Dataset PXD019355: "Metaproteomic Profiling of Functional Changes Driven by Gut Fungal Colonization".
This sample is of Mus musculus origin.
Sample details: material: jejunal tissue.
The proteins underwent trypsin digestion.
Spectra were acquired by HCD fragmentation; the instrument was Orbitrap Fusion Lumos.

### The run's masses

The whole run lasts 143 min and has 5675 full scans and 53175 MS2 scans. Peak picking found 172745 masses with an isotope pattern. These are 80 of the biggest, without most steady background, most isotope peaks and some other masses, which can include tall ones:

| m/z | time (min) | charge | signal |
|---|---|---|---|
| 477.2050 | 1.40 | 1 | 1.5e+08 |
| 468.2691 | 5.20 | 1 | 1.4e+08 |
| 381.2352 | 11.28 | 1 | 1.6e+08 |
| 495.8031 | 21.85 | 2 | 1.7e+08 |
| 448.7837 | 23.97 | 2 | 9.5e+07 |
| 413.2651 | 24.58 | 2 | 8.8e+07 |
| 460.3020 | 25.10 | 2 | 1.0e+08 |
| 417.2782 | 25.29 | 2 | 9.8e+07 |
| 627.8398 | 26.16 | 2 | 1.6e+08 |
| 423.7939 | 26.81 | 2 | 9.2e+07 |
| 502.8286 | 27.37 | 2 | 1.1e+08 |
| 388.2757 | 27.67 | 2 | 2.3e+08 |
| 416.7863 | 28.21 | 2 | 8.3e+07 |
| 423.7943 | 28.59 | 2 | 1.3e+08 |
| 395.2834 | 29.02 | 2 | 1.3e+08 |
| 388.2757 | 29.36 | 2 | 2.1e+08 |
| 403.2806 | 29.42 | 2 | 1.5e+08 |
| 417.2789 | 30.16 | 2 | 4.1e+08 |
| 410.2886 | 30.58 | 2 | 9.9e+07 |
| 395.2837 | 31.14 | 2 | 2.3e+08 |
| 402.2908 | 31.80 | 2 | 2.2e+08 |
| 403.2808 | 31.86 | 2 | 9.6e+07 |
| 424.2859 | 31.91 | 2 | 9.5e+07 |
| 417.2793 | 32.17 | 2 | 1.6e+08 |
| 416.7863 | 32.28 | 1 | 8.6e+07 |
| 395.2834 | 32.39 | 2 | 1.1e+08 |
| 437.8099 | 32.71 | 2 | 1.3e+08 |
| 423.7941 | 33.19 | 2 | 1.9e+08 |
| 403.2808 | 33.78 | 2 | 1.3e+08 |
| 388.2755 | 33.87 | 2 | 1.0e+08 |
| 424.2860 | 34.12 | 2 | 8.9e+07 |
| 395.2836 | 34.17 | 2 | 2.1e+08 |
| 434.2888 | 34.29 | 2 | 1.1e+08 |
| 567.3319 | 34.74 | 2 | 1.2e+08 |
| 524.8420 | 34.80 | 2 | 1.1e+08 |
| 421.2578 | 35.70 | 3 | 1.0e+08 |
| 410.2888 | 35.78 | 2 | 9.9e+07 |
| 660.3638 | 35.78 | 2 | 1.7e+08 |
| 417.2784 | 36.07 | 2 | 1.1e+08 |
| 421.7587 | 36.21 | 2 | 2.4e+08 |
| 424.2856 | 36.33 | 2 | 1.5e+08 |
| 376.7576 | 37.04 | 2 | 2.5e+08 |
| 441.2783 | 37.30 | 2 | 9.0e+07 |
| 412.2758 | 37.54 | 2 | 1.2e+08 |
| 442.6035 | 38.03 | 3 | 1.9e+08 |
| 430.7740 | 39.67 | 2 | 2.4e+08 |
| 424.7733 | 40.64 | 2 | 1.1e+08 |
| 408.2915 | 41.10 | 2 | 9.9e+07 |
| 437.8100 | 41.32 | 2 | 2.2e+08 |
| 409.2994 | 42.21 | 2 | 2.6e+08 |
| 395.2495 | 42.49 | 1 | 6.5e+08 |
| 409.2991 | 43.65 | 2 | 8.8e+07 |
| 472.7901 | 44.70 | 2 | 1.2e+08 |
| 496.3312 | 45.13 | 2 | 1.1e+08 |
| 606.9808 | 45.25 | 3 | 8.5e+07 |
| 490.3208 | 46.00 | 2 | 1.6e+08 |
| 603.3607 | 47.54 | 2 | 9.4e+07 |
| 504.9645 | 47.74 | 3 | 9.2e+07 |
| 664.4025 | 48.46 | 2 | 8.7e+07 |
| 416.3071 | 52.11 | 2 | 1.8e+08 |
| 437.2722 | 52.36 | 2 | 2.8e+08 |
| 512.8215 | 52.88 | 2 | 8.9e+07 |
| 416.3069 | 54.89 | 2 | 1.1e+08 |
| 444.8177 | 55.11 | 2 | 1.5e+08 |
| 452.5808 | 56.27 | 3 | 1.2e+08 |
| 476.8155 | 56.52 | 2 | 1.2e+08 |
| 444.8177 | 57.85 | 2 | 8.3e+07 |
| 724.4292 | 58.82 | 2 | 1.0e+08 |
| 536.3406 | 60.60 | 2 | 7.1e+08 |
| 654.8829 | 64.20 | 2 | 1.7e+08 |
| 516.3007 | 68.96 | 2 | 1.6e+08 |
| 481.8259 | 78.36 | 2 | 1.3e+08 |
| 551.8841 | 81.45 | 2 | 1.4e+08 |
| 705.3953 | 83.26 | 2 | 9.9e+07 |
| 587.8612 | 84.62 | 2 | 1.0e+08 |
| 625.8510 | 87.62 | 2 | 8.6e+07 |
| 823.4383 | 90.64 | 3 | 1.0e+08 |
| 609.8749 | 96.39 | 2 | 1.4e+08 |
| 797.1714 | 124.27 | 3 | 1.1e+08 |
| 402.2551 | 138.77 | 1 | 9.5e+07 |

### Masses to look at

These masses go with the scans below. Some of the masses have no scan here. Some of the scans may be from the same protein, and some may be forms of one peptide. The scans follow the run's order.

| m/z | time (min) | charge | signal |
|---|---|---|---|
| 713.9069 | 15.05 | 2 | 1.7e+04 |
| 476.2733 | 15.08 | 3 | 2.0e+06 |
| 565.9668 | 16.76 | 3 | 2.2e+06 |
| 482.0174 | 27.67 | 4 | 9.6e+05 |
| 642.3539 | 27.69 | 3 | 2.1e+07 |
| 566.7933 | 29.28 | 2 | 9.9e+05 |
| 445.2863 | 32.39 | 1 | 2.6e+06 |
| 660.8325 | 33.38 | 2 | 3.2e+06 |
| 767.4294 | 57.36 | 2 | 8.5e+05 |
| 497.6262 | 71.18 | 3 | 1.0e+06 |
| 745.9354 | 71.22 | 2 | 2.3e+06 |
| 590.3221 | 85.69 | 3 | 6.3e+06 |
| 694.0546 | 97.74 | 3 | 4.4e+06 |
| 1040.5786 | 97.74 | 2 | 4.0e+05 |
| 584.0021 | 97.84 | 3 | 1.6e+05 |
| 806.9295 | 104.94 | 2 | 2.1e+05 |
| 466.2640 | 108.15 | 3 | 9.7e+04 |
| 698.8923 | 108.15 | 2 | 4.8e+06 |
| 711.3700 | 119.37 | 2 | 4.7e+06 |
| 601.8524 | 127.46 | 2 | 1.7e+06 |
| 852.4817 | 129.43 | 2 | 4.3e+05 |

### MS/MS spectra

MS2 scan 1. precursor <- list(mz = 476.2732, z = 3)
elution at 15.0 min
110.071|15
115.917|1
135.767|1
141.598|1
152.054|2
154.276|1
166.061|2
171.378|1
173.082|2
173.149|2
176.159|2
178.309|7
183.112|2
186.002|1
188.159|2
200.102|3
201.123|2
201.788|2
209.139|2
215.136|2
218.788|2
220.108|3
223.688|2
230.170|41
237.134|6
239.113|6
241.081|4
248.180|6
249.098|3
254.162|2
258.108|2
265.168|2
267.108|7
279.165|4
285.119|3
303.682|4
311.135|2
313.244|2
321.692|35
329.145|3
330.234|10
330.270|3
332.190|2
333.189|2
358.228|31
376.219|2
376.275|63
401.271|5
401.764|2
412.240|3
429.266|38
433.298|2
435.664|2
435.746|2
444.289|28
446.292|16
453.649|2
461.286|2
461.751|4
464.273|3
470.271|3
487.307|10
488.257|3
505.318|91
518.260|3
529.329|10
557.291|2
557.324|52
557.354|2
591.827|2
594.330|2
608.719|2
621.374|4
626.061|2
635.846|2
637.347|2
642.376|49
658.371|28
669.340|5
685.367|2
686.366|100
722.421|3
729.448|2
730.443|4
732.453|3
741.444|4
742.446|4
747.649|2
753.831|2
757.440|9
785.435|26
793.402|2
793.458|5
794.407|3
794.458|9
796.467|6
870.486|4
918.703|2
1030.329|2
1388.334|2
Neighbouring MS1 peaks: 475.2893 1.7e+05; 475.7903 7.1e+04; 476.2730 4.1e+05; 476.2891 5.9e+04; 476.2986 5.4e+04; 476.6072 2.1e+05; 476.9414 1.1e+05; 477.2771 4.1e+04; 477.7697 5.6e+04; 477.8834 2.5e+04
Proposed peptides:
#1 (tmt)-QAQEVHEK(tmt) (confidence 99%)
Source protein: Triosephosphate isomerase (Tpi1, P17751)
Fragment assignments: b4 686.366 | y2 505.318 | y1 376.275 | b3 557.324 | y3 642.376 | cleaved tag 230.170 | b2 429.266 | y3 2+ 321.692 | b1 358.228 | a4 658.371 | b5 785.435 | immonium H 110.071 | a3 529.329 | y2-H2O 487.307 | a1 330.234 | a5 757.440 | internal HE 267.108 | internal HE-CO 239.113 | internal VH 237.134 | a2 401.271 | b4-NH3 669.340 | y5 870.486 | b6 2+ 461.751 | y4 741.444 | internal AQ 200.102 | internal HE-H2O 249.098 | precursor-H2O 3+ 470.271 | b2-NH3 412.240 | internal AQE 329.145 | y5 2+ 435.746 | internal AQE-H2O 311.135 | internal VH-CO 209.139 | internal QE 258.108

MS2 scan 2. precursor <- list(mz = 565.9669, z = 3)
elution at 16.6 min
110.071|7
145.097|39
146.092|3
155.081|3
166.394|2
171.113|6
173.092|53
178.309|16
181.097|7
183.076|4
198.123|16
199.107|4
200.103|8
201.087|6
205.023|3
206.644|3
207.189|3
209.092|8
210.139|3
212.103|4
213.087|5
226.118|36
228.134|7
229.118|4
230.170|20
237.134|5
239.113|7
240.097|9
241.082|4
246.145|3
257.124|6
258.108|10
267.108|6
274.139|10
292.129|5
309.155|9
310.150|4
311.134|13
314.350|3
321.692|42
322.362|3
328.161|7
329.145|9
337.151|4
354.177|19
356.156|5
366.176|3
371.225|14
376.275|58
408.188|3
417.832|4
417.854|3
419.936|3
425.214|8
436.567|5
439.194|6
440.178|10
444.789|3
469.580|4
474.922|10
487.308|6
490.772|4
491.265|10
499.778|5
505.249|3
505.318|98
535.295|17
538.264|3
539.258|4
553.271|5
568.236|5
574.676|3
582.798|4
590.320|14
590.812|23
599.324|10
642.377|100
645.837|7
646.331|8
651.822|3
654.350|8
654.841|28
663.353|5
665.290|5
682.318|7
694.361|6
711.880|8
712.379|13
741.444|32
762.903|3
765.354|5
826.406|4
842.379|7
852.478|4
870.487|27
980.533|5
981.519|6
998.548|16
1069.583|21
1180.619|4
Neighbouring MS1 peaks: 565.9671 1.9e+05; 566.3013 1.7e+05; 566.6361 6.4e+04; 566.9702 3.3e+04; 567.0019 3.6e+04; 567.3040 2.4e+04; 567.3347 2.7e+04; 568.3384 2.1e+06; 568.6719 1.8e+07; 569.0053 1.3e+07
Against scan 1, the neutral mass is about 269.08 Da heavier. The peaks in common include that scan's y1, y2, y3, y3 2+, y4 and y5. Moved by the same mass: that scan's b3 to 826.406 (b8 here).
Proposed peptides:
#1 TATPQQAQEVHEK(tmt) (confidence 99%)
Source protein: Triosephosphate isomerase (Tpi1, P17751)
Fragment assignments: y3 642.377 | y2 505.318 | y1 376.275 | b2 173.092 | y3 2+ 321.692 | a2 145.097 | internal PQ 226.118 | y4 741.444 | y9-NH3 2+ 654.841 | y5 870.487 | y8-NH3 2+ 590.812 | y7 1069.583 | cleaved tag 230.170 | internal PQQ 354.177 | y7 2+ 535.295 | y6 998.548 | internal PQ-CO 198.123 | y8-H2O 2+ 590.320 | y4 2+ 371.225 | internal AQE-H2O 311.134 | y10 2+ isotope 712.379 | b3 274.139 | internal QE 258.108 | y6-NH3 2+ 491.265 | y10 3+ 474.922 | y8 2+ 599.324 | internal QE-H2O 240.097 | internal AQE 329.145 | y9-H2O 2+ 654.350 | internal QA 200.103 | internal PQQA 425.214 | y10 2+ 711.880 | internal QQA 328.161 | internal TP-H2O 181.097 | internal HE-CO 239.113 | immonium H 110.071 | internal PQQAQE 682.318 | y6-NH3 981.519 | internal QQ 257.124 | y2-H2O 487.308 | internal HE 267.108 | internal TP-CO 171.113 | internal VH 237.134 | y9 2+ 663.353 | y6-H2O 980.533 | y6 2+ 499.778 | internal PQQAQ 553.271 | internal EV 229.118 | y8-NH3 1180.619 | b8 826.406 | internal TP 199.107 | y5-H2O 852.478 | y6-H2O 2+ 490.772 | internal EVH 366.176 | b2-H2O 155.081 | a3 246.145

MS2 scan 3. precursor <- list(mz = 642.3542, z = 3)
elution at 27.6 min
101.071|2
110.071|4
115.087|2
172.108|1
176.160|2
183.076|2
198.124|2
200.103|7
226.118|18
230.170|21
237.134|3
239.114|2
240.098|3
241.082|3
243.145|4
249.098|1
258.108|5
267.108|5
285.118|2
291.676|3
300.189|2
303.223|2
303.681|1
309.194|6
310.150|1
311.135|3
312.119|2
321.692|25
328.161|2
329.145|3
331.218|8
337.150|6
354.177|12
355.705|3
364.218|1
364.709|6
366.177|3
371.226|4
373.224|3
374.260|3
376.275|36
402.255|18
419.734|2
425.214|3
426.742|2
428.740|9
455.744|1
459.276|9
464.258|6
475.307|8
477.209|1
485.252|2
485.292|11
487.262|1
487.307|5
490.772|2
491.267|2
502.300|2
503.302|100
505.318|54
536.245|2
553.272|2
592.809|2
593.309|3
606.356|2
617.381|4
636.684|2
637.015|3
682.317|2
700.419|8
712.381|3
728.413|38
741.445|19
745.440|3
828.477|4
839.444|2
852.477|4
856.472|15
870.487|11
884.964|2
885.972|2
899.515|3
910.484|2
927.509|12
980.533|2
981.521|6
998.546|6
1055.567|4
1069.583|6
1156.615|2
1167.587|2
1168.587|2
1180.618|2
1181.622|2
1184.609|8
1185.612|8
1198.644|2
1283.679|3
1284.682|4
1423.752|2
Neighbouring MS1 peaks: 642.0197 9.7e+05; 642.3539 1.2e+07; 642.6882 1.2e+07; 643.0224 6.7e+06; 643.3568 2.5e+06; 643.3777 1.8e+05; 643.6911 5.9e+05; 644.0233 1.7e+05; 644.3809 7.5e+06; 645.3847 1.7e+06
Against scan 2, the neutral mass is about 229.16 Da heavier. The peaks in common include scan 2's y1, y2, y3 2+, y4, y4 2+, y5, y6 and y7. Shifted by that mass: that scan's b2 to 402.255, b3 to 503.302, b8 to 1055.567.
Proposed peptides:
#1 (tmt)-TATPQQAQEVHEK(tmt) (confidence 99%)
Source protein: Triosephosphate isomerase (Tpi1, P17751)
Fragment assignments: b3 503.302 | y2 505.318 | b5 728.413 | y1 376.275 | y3 2+ 321.692 | cleaved tag 230.170 | y4 741.445 | b2 402.255 | internal PQ 226.118 | b6 856.472 | b7 927.509 | internal PQQ 354.177 | b3-H2O 485.292 | y5 870.487 | a5 700.419 | b9 isotope 1185.612 | a3 475.307 | b1 331.218 | b9 1184.609 | internal QA 200.103 | y7 1069.583 | y6 998.546 | y6-NH3 981.521 | internal HE 267.108 | internal QE 258.108 | y2-H2O 487.307 | b8 1055.567 | immonium H 110.071 | a6 828.477 | y5-H2O 852.477 | b10 isotope 1284.682 | y4 2+ 371.226 | internal AQE 329.145 | internal VH 237.134 | internal PQQA 425.214 | internal EVH 366.177 | internal QE-H2O 240.098 | internal AQE-H2O 311.135 | a2 374.260 | a7 899.515 | precursor-NH3 3+ isotope 637.015 | b10 1283.679 | a1 303.223 | internal QQA 328.161 | immonium Q 101.071 | y6-NH3 2+ 491.267 | internal PQQAQ 553.272 | internal HE-CO 239.114 | y5-H2O 2+ 426.742 | y6-H2O 2+ 490.772 | b7-NH3 910.484 | y6-H2O 980.533 | b6-NH3 839.444 | internal PQ-CO 198.124 | y8-NH3 isotope 1181.622 | b9-NH3 isotope 1168.587 | y8-NH3 1180.618 | a9 1156.615 | precursor-NH3 3+ 636.684 | b9-NH3 1167.587 | internal PQQAQE 682.317 | internal HE-H2O 249.098 | internal QA-CO 172.108

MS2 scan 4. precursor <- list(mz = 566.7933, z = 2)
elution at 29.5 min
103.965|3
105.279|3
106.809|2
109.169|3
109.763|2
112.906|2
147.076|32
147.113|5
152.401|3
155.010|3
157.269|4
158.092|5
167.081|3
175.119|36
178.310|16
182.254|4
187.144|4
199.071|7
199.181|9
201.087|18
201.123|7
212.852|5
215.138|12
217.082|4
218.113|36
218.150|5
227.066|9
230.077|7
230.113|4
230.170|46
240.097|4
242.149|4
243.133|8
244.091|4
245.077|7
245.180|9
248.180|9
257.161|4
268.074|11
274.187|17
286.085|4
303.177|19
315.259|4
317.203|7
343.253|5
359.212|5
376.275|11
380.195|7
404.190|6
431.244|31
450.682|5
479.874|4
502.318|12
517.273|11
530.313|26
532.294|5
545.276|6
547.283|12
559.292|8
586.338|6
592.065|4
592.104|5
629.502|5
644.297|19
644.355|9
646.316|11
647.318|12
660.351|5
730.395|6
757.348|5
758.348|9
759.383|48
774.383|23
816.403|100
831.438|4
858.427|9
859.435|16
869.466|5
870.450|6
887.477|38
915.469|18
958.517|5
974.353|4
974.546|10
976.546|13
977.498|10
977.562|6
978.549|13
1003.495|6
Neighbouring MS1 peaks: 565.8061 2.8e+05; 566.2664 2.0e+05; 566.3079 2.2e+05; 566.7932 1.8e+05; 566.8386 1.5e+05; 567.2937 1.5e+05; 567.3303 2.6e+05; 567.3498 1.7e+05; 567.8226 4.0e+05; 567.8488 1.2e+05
Proposed peptides:
#1 (tmt)-SNVNDGVAQ (confidence 99%)
Source protein: Triosephosphate isomerase (Tpi1, P17751)
Fragment assignments: b6 816.403 | b5 759.383 | cleaved tag 230.170 | a7 887.477 | y2 218.113 | y1 147.076 | b2 431.244 | b3 530.313 | y2-NH3 201.087 | b7 915.469 | a3 502.318 | b4 644.355 | b1 317.203

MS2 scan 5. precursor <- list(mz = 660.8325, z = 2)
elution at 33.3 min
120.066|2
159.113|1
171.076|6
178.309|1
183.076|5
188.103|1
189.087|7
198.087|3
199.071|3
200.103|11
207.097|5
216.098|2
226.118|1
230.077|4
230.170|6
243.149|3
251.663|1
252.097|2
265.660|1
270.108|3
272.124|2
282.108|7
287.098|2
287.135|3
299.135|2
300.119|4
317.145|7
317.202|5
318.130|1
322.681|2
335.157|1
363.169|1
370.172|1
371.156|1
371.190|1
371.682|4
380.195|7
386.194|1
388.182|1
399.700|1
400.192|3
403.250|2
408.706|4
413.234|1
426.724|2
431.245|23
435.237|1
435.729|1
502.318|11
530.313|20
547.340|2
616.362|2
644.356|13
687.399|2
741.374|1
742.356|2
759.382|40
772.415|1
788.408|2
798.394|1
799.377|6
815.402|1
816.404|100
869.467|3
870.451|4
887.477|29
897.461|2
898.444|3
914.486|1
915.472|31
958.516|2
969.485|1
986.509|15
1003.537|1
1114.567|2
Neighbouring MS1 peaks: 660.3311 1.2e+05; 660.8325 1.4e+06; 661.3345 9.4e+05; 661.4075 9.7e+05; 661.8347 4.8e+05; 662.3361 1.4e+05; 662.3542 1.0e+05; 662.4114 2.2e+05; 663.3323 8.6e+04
Compared with scan 4, the neutral mass is about 188.08 Da heavier. Shared peaks include scan 4's b1, b2, b3, b4, b5, b6 and b7. Shifted by that mass: that scan's y1 to 335.157 (y3 here).
Proposed peptides:
#1 (tmt)-SNVNDGVAQST (confidence 99%)
Source protein: Triosephosphate isomerase (Tpi1, P17751)
Fragment assignments: b6 816.404 | b5 759.382 | b7 915.472 | a7 887.477 | b2 431.245 | b3 530.313 | b8 986.509 | b4 644.356 | internal AQ 200.103 | a3 502.318 | y3-H2O 317.145 | y2-H2O 189.087 | b6-NH3 799.377 | cleaved tag 230.170 | y2 207.097 | b1 317.202 | internal ND 230.077 | internal QS-H2O 198.087 | internal AQS 287.135 | b7-NH3 898.444 | a2 403.250 | a8 958.516 | internal QS 216.098 | b7-H2O 897.461 | a6 788.408 | b5-NH3 742.356 | b9 1114.567 | y1 120.066 | internal DGV 272.124 | internal NDG 287.098 | a4 616.362 | b6-H2O 798.394 | b8-NH3 969.485 | y3 335.157 | internal QS-CO 188.103 | b5-H2O 741.374 | b2-H2O 413.234 | y4-H2O 388.182 | y3-NH3 318.130

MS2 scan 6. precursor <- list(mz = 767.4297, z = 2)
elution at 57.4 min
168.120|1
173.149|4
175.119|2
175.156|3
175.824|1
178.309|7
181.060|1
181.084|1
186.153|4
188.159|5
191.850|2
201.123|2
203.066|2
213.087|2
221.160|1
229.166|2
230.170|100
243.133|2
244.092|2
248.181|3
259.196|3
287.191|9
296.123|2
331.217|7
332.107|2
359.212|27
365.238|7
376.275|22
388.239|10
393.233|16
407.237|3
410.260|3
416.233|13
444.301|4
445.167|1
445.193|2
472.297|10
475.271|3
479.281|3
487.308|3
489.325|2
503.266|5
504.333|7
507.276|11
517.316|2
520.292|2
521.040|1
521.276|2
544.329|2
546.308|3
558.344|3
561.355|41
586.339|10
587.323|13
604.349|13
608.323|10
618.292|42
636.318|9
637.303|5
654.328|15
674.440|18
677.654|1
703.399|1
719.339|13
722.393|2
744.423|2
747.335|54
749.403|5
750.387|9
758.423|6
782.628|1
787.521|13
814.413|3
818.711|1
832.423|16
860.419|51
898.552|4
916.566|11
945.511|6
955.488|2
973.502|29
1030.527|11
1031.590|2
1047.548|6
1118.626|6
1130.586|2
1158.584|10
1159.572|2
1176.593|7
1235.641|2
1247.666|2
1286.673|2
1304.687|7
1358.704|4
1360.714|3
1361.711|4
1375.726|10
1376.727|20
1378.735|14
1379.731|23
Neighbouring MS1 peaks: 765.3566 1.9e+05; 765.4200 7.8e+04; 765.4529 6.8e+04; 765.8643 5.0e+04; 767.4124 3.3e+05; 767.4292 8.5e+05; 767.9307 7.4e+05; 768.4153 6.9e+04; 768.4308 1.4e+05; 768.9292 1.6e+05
Proposed peptides:
#1 (tmt)-GESDELIGQK(tmt) (confidence 99%)
Source protein: Triosephosphate isomerase (Tpi1, P17751)
Fragment assignments: cleaved tag 230.170 | b5 747.335 | b6 860.419 | b4 618.292 | y3 561.355 | b7 973.502 | y1 376.275 | y4 674.440 | a6 832.423 | b2 416.233 | y5 787.521 | a5 719.339 | y6 916.566 | b8 1030.527 | b9 1158.584 | a2 388.239 | b1 287.191 | y2 504.333 | a7 945.511 | precursor-H2O 2+ 758.423 | y8 1118.626 | b3 503.266 | y6-H2O 898.552 | a3 475.271 | y2-NH3 487.308 | a1 259.196 | b7-H2O 955.488 | y3-NH3 544.329 | y9 1247.666 | internal SDEL 445.193 | internal ESD 332.107 | y7 1031.590 | a9 1130.586 | internal SD 203.066 | internal EL 243.133

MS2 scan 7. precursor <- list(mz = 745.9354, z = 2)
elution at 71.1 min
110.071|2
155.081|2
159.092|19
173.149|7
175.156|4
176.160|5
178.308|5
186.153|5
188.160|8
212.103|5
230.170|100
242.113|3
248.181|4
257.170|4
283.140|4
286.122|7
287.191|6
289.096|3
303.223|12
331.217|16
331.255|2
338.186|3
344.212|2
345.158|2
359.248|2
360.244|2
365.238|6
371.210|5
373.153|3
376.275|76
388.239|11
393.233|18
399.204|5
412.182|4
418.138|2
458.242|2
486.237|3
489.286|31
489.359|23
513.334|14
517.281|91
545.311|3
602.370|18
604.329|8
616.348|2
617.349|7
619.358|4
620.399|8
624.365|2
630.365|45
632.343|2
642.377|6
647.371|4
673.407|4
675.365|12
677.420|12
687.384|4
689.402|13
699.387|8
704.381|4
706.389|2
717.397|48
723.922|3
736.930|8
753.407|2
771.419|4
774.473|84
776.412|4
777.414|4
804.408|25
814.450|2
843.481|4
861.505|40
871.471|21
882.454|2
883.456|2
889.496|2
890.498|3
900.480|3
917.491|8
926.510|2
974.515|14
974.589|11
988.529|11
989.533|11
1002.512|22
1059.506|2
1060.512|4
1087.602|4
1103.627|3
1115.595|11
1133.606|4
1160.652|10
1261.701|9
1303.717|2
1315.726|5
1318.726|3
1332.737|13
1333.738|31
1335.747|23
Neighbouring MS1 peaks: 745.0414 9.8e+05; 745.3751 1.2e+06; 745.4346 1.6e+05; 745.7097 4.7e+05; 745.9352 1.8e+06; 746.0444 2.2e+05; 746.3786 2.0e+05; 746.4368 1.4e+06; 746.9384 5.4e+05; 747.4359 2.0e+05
Proposed peptides:
#1 (tmt)-TGEISPGMIK(tmt) (confidence 99%)
Source protein: Triosephosphate isomerase (Tpi1, P17751)
Fragment assignments: cleaved tag 230.170 | b3 517.281 | y5 774.473 | y1 376.275 | b5 717.397 | b4 630.365 | y6 861.505 | a3 489.286 | y2 489.359 | b8 1002.512 | b7 871.471 | a4 602.370 | b1 331.217 | a8 974.515 | a5 689.402 | a1 303.223 | y4 677.420 | b9 1115.595 | y7 974.589 | b2 388.239 | y9 1160.652 | y3 620.399 | precursor-H2O 2+ 736.930 | b5-H2O 699.387 | internal PGM 286.122 | internal PGMI 399.204 | a7 843.481 | a9 1087.602 | y8 1103.627 | internal SPGM 373.153 | internal SPG 242.113 | b6 814.450 | internal PG 155.081 | a2 360.244 | y1-NH3 359.248

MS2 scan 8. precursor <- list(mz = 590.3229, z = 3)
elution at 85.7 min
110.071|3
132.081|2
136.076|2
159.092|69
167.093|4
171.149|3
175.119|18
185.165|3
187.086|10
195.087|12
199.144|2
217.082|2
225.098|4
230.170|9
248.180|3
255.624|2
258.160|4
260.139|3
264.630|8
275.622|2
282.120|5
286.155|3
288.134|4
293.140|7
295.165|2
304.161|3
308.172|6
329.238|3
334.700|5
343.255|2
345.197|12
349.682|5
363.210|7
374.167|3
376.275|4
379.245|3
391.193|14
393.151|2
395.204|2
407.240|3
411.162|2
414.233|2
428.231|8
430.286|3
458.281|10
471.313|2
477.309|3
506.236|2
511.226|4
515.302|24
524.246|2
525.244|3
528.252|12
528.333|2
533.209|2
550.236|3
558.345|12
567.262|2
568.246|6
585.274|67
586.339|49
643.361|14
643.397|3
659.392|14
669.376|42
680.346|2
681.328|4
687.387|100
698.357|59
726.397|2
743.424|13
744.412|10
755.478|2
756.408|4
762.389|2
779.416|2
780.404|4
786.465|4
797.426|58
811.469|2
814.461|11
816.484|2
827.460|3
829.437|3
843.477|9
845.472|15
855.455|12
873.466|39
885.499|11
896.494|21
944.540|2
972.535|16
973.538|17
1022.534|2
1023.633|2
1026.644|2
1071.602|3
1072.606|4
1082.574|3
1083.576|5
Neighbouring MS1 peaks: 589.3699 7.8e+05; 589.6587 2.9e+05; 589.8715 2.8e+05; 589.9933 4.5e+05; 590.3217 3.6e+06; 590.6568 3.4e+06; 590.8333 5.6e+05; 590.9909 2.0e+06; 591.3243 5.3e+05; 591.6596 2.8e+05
Proposed peptides:
#1 (tmt)-DLGATWVVLGHSER (confidence 99%)
Source protein: Triosephosphate isomerase (Tpi1, P17751)
Fragment assignments: b5 687.387 | immonium W 159.092 | y5 585.274 | y6 698.357 | y7 797.426 | b4 586.339 | b5-H2O 669.376 | b6 873.466 | b3 515.302 | y8 896.494 | y1 175.119 | b7 isotope 973.538 | b7 972.535 | a6 845.472 | a5 659.392 | y3 391.193 | b6-H2O 855.455 | y4 528.252 | b1 345.197 | internal GH 195.087 | a4 558.345 | b2 458.281 | cleaved tag 230.170 | y4 2+ 264.630 | y5 2+ 293.140 | y5-NH3 568.246 | internal LGH 308.172 | y6 2+ 349.682 | internal GHS 282.120 | b8 isotope 1072.606 | y6-NH3 681.328 | internal WV-CO 258.160 | internal TW 288.134 | y4-NH3 511.226 | internal HS 225.098 | internal GH-CO 167.093 | y7-NH3 780.404 | b8 1071.602 | a2 430.286 | y2 304.161 | y3-NH3 374.167 | immonium H 110.071 | internal VLGH 407.240 | internal TW-CO 260.139 | internal WV 286.155 | y9 1082.574 | internal VV-CO 171.149 | internal LGHS 395.204 | a7 944.540 | internal VV 199.144 | internal GHSE 411.162 | y7-H2O 779.416 | y5-H2O 567.262 | y6-H2O 680.346 | internal SE 217.082 | y4-H2O 2+ 255.624

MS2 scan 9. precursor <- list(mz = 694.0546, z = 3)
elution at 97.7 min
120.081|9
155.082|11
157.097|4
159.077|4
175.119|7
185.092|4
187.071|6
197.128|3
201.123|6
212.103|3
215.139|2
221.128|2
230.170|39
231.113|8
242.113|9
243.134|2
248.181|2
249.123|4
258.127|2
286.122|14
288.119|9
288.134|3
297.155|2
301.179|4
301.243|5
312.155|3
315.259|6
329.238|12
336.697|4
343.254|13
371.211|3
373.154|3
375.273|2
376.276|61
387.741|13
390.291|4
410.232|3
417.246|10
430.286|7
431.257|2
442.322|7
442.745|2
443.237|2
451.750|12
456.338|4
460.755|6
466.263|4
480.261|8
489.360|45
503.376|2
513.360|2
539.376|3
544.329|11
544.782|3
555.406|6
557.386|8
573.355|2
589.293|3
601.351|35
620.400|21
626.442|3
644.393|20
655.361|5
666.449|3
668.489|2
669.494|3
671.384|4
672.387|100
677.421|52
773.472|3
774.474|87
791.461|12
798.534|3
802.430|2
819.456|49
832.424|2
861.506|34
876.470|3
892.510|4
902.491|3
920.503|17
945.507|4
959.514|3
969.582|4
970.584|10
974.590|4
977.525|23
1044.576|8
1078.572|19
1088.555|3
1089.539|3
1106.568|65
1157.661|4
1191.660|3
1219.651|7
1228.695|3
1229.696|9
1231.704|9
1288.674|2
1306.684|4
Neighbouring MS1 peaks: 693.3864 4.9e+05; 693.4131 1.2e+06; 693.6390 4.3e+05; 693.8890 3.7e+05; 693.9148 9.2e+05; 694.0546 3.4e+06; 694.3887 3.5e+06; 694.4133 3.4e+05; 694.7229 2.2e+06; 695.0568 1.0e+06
Relative to scan 7, the neutral mass is about 589.29 Da heavier. Recurring here: scan 7's y1, y2, y3, y4, y5, y6 and y7. Shifted by that mass: scan 7's b1 to 920.503 (b7 here), b2 to 977.525 (b8 here), b3 to 1106.568 (b9 here), b4 to 1219.651 (b10 here), b5 to 1306.684 (b11 here).
Proposed peptides:
#1 (tmt)-VTNGAFTGEISPGMIK(tmt) (confidence 99%)
Source protein: Triosephosphate isomerase (Tpi1, P17751)
Fragment assignments: b5 672.387 | y5 774.474 | b9 1106.568 | y1 376.276 | y4 677.421 | b6 819.456 | y2 489.360 | cleaved tag 230.170 | b4 601.351 | y6 861.506 | b8 977.525 | y3 620.400 | a5 644.393 | a9 1078.572 | b7 920.503 | internal PGM 286.122 | y5 2+ 387.741 | b1 329.238 | a6 791.461 | b3 544.329 | internal PG 155.082 | internal SPG 242.113 | immonium F 120.081 | internal TGE 288.119 | internal FT-H2O 231.113 | b2 430.286 | b10 1219.651 | internal GE 187.071 | internal IS 201.123 | a1 301.243 | b5-NH3 655.361 | internal TG 159.077 | y7 974.590 | internal SP-CO 157.097 | b11 1306.684 | internal SP 185.092 | internal FT 249.123 | a7 892.510 | b8-H2O 959.514 | internal SPGM 373.154 | y15 2+ 876.470 | b9-H2O 1088.555 | b9-NH3 1089.539 | a10 1191.660 | b7-H2O 902.491 | a4 573.355 | internal FT-CO 221.128 | b11-H2O 1288.674 | internal EI-CO 215.139 | y6 2+ 431.257 | internal EI 243.134 | b6-NH3 802.430

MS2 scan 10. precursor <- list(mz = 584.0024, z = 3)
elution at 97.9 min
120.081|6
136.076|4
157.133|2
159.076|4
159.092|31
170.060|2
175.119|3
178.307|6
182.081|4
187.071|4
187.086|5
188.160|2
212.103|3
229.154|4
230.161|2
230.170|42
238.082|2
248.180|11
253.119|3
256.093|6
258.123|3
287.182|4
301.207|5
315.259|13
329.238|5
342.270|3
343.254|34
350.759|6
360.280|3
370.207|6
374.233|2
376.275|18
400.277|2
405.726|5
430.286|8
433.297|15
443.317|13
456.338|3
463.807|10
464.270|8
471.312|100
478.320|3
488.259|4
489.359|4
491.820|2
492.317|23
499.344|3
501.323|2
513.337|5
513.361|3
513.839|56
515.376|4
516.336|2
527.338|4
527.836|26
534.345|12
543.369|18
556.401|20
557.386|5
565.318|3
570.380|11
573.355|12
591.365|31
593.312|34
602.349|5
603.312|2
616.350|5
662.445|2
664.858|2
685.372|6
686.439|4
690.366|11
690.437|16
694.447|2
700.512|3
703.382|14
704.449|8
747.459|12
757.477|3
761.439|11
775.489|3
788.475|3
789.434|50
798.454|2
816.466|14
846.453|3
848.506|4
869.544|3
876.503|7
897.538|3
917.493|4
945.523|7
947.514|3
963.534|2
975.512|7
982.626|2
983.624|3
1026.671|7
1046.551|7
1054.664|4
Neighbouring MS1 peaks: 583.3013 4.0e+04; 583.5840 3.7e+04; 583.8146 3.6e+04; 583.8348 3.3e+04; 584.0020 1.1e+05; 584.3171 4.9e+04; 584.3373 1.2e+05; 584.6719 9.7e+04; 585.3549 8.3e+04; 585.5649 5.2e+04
Proposed peptides:
#1 (tmt)-AYEPVWAIGTGK(tmt) (confidence 99%)
Source protein: Triosephosphate isomerase (Tpi1, P17751)
Fragment assignments: b5 789.434 | cleaved tag 230.170 | b3 593.312 | immonium W 159.092 | y4 591.365 | y1 376.275 | y2 433.297 | y3 534.345 | y4-H2O 573.355 | b4 690.366 | a5 761.439 | b2 464.270 | y5 704.449 | b7 1046.551 | b6 975.512 | b1 301.207 | y5-H2O 686.439 | immonium Y 136.076 | y4-H2O 2+ 287.182 | y6 775.489 | a6 947.514 | y6-H2O 757.477 | a3 565.318 | y3-H2O 516.336

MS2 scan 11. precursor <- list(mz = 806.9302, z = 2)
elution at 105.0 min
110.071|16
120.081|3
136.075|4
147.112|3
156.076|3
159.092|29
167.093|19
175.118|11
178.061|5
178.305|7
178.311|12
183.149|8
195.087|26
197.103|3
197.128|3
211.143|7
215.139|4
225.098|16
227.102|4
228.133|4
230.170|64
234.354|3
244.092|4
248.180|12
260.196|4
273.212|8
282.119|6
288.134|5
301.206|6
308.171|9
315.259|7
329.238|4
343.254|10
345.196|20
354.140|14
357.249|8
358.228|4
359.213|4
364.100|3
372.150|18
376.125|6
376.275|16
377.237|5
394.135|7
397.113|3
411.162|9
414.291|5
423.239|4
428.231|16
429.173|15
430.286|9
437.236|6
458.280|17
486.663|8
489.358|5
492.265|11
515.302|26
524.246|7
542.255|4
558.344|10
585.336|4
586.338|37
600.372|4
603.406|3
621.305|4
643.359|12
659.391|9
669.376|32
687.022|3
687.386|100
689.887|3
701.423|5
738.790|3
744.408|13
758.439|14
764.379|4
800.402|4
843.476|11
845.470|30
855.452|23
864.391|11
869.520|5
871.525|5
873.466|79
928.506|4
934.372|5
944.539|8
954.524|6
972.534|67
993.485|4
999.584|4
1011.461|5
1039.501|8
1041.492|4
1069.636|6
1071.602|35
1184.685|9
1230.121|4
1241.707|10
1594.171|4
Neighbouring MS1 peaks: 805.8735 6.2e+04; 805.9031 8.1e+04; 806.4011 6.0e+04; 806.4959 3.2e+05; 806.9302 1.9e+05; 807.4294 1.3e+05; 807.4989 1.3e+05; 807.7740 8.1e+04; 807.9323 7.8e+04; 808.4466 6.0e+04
Compared with scan 8, this peptide measures about 156.10 Da lighter. Shared peaks include that scan's b1, b2, b3, b4, b5, b6, b7 and b8. Moved by the same mass: scan 8's y4 to 372.150 (y3 here), y5 to 429.173 (y4 here), y6 to 542.255 (y5 here).
Proposed peptides:
#1 (tmt)-DLGATWVVLGHSE (confidence 99%)
Source protein: Triosephosphate isomerase (Tpi1, P17751)
Fragment assignments: b5 687.386 | b6 873.466 | b7 972.534 | cleaved tag 230.170 | b4 586.338 | b8 1071.602 | b5-H2O 669.376 | a6 845.470 | immonium W 159.092 | internal GH 195.087 | b3 515.302 | b6-H2O 855.452 | b1 345.196 | internal GH-CO 167.093 | y3 372.150 | b2 458.280 | immonium H 110.071 | internal HS 225.098 | y4 429.173 | y3-H2O 354.140 | a4 558.344 | b10 1241.707 | internal LGH 308.171 | a2 430.286 | a5 659.391 | y4-H2O 411.162 | b9 1184.685 | a7 944.539 | y5-H2O 524.246 | internal GHS 282.119 | b7-H2O 954.524 | internal TW 288.134 | y5 542.255 | internal HS-CO 197.103 | b11 2+ 689.887

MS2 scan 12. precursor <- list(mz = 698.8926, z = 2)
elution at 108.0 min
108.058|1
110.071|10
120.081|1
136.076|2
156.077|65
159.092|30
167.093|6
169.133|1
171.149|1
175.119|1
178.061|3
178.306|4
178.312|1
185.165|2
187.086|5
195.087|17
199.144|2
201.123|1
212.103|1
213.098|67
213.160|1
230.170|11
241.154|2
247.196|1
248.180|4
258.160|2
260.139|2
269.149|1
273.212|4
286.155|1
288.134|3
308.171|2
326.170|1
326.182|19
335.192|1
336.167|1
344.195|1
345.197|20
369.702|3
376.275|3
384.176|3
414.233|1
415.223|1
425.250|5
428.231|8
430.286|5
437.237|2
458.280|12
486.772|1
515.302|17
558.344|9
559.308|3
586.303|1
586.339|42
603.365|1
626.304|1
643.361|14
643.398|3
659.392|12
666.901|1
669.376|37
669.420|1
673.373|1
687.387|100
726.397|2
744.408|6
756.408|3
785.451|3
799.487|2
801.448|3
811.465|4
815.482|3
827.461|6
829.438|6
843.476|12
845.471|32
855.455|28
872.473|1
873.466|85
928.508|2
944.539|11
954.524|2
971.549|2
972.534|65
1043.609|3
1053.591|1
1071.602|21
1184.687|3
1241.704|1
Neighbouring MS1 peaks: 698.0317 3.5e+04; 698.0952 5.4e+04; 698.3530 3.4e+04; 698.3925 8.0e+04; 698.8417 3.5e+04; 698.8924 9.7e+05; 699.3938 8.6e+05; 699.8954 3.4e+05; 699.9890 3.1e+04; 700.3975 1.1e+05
Compared with scan 11, this peptide measures about 216.08 Da lighter. Recurring here: scan 11's b3, b4, b5, b6, b7, b8, b9 and b10. Moved by the same mass: scan 11's y3 to 156.077 (y1 here), y4 to 213.098 (y2 here), y5 to 326.182 (y3 here).
Proposed peptides:
#1 (tmt)-DLGATWVVLGH (confidence 99%)
Source protein: Triosephosphate isomerase (Tpi1, P17751)
Fragment assignments: b5 687.387 | b6 873.466 | y2 213.098 | y1 156.077 | b7 972.534 | b4 586.339 | b5-H2O 669.376 | a6 845.471 | immonium W 159.092 | b6-H2O 855.455 | b8 1071.602 | b1 345.197 | y3 326.182 | y2-H2O 195.087 | b3 515.302 | b2 458.280 | a5 659.392 | a7 944.539 | cleaved tag 230.170 | immonium H 110.071 | a4 558.344 | a2 430.286 | y4 425.250 | internal TW 288.134 | a8 1043.609 | b9 1184.687 | b7-H2O 954.524 | internal WV-CO 258.160 | internal TW-CO 260.139 | y3-H2O 308.171 | internal VV 199.144 | internal VL-CO 185.165 | b8-H2O 1053.591 | internal VV-CO 171.149 | b10 1241.704 | internal VL 213.160 | internal WV 286.155

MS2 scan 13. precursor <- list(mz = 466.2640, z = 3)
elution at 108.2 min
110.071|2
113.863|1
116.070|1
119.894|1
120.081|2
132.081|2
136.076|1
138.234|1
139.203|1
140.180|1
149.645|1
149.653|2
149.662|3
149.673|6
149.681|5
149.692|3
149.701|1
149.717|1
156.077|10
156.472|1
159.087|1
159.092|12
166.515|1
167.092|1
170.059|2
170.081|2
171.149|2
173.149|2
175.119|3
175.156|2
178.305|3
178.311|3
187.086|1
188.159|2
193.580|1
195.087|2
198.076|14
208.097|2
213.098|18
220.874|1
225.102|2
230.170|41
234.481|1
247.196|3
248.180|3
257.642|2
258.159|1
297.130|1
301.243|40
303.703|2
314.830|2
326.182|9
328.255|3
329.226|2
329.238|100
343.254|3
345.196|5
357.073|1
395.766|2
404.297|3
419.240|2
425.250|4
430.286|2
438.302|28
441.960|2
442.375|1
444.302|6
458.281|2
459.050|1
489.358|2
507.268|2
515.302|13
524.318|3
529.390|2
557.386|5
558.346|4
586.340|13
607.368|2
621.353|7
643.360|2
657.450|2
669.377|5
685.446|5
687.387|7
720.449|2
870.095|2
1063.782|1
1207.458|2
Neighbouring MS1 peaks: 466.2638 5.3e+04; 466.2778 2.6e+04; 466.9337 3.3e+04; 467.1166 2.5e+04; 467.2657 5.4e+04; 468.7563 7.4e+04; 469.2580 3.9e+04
Same neutral mass as scan 12, in a different charge state and at about the same time. Recurring here: that scan's b2, b3, b4, b5, y1, y2, y3 and y4.
Proposed peptides:
#1 (tmt)-DLGATWVVLGH (confidence 99%)
Source protein: Triosephosphate isomerase (Tpi1, P17751)
Fragment assignments: cleaved tag 230.170 | y2 213.098 | b3 515.302 | b4 586.340 | immonium W 159.092 | y1 156.077 | y3 326.182 | b5 687.387 | b1 345.196 | b5-H2O 669.377 | y4 425.250 | a4 558.346 | y5 524.318 | b2 458.281 | immonium H 110.071 | y2-H2O 195.087 | a2 430.286

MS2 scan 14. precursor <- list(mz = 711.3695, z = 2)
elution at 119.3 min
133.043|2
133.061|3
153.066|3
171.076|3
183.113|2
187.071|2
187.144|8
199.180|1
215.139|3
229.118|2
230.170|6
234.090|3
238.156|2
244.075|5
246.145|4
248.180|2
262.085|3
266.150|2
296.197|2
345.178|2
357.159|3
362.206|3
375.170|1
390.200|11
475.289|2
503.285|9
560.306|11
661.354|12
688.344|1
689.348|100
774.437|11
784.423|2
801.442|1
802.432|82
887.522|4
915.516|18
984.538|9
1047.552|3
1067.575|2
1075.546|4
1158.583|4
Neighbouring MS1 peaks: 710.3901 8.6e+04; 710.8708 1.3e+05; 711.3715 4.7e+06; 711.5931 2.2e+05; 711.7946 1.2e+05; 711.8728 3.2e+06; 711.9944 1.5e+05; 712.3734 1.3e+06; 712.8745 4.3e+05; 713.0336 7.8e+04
Proposed peptides:
#1 (tmt)-C(cam)LGELIC(cam)TLN (confidence 99%)
Source protein: Triosephosphate isomerase (Tpi1, P17751)
Fragment assignments: b4 689.348 | b5 802.432 | b6 915.516 | a4 661.354 | a5 774.437 | b1 390.200 | b3 560.306 | b2 503.285 | internal TL-CO 187.144 | cleaved tag 230.170 | internal C(cam)T-H2O 244.075 | b7 1075.546 | a6 887.522 | b8-H2O 1158.583 | y2 246.145 | y1 133.061 | internal IC(cam)T-H2O 357.159 | internal C(cam)T-CO 234.090 | internal TL 215.139 | internal C(cam)T 262.085 | a1 362.206 | a7 1047.552 | immonium C(cam) 133.043 | a2 475.289 | y2-NH3 229.118 | internal GE 187.071 | b5-H2O 784.423 | internal IC(cam)T 375.170

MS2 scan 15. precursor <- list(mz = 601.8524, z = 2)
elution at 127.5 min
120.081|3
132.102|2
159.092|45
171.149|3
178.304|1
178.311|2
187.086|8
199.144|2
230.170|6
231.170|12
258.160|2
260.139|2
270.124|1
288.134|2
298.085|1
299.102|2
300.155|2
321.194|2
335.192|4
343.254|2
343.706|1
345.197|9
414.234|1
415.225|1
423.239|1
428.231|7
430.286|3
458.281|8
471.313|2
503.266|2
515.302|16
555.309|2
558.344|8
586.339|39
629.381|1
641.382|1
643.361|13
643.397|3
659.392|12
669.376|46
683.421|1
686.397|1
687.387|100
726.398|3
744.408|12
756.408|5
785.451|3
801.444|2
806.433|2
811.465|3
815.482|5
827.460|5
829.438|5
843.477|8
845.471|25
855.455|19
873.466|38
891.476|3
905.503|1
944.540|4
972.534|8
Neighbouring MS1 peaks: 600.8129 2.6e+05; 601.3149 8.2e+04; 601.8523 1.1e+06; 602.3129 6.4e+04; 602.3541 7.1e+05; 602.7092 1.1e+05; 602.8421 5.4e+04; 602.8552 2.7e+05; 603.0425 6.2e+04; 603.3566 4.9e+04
Relative to scan 13, the neutral mass is about 194.08 Da lighter. Shared peaks include that scan's b1, b2, b3, b4 and b5. Moved by the same mass: scan 13's y3 to 132.102 (y1 here), y4 to 231.170 (y2 here).
Proposed peptides:
#1 (tmt)-DLGATWVVL (confidence 99%)
Source protein: Triosephosphate isomerase (Tpi1, P17751)
Fragment assignments: b5 687.387 | b5-H2O 669.376 | immonium W 159.092 | b4 586.339 | b6 873.466 | a6 845.471 | b6-H2O 855.455 | b3 515.302 | y2 231.170 | a5 659.392 | b1 345.197 | a4 558.344 | b2 458.281 | b7 972.534 | cleaved tag 230.170 | a7 944.540 | internal VV-CO 171.149 | a2 430.286 | internal TW 288.134 | internal TW-CO 260.139 | internal VV 199.144 | y1 132.102 | internal TW-H2O 270.124

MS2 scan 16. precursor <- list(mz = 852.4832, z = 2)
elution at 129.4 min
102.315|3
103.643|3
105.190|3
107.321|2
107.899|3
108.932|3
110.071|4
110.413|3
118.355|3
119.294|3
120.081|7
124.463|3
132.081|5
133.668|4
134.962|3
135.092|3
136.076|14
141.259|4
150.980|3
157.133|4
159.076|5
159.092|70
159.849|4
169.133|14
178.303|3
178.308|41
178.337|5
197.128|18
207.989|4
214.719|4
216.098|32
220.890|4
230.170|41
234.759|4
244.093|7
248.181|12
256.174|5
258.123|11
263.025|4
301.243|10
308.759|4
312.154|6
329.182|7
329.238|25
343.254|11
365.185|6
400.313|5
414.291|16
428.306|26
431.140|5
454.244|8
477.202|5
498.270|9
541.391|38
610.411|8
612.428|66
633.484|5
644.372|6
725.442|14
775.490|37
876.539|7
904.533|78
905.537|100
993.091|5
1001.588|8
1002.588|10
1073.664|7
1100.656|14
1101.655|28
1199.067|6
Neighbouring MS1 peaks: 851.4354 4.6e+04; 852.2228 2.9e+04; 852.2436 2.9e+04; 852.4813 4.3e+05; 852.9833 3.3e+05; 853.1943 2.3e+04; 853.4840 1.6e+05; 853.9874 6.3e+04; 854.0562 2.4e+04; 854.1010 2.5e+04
Proposed peptides:
#1 (tmt)-VVLAYEPVWAIGTG (confidence 99%)
Source protein: Triosephosphate isomerase (Tpi1, P17751)
Fragment assignments: b6 904.533 | immonium W 159.092 | b4 612.428 | cleaved tag 230.170 | b3 541.391 | b5 775.490 | y3-H2O 216.098 | b2 428.306 | b1 329.238 | internal PV 197.128 | internal PV-CO 169.133 | b8 1100.656 | immonium Y 136.076 | internal WA 258.123 | a1 301.243 | b7 1001.588 | internal PVWA 454.244 | a6 876.539 | y4-H2O 329.182 | y2-H2O 159.076 | a2 400.313

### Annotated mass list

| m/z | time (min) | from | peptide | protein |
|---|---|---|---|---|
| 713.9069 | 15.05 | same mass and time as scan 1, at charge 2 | (tmt)-QAQEVHEK(tmt) | Tpi1 |
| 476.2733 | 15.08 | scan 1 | (tmt)-QAQEVHEK(tmt) | Tpi1 |
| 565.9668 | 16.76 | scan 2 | TATPQQAQEVHEK(tmt) | Tpi1 |
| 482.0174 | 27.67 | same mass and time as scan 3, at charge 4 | (tmt)-TATPQQAQEVHEK(tmt) | Tpi1 |
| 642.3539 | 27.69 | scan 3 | (tmt)-TATPQQAQEVHEK(tmt) | Tpi1 |
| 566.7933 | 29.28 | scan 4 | (tmt)-SNVNDGVAQ | Tpi1 |
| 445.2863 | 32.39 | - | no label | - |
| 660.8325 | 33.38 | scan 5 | (tmt)-SNVNDGVAQST | Tpi1 |
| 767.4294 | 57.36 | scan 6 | (tmt)-GESDELIGQK(tmt) | Tpi1 |
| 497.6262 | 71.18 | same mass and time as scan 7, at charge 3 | (tmt)-TGEISPGMIK(tmt) | Tpi1 |
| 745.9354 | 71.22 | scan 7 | (tmt)-TGEISPGMIK(tmt) | Tpi1 |
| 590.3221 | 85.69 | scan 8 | (tmt)-DLGATWVVLGHSER | Tpi1 |
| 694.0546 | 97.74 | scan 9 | (tmt)-VTNGAFTGEISPGMIK(tmt) | Tpi1 |
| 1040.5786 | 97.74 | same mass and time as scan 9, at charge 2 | (tmt)-VTNGAFTGEISPGMIK(tmt) | Tpi1 |
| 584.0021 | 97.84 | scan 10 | (tmt)-AYEPVWAIGTGK(tmt) | Tpi1 |
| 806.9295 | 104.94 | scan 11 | (tmt)-DLGATWVVLGHSE | Tpi1 |
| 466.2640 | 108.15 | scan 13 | (tmt)-DLGATWVVLGH | Tpi1 |
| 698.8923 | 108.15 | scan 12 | (tmt)-DLGATWVVLGH | Tpi1 |
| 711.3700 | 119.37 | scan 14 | (tmt)-C(cam)LGELIC(cam)TLN | Tpi1 |
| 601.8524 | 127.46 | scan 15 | (tmt)-DLGATWVVL | Tpi1 |
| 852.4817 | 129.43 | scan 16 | (tmt)-VVLAYEPVWAIGTG | Tpi1 |

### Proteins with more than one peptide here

- Scans 1, 2, 3, 4, 5, 6, 7, 8, 9, 10, 11, 12, 13, 14, 15 and 16: 14 peptides of Triosephosphate isomerase (Tpi1, P17751). These scans cover residues 21-30, 70-99, 104-113, 161-188 and 195-205 of its 249 residues.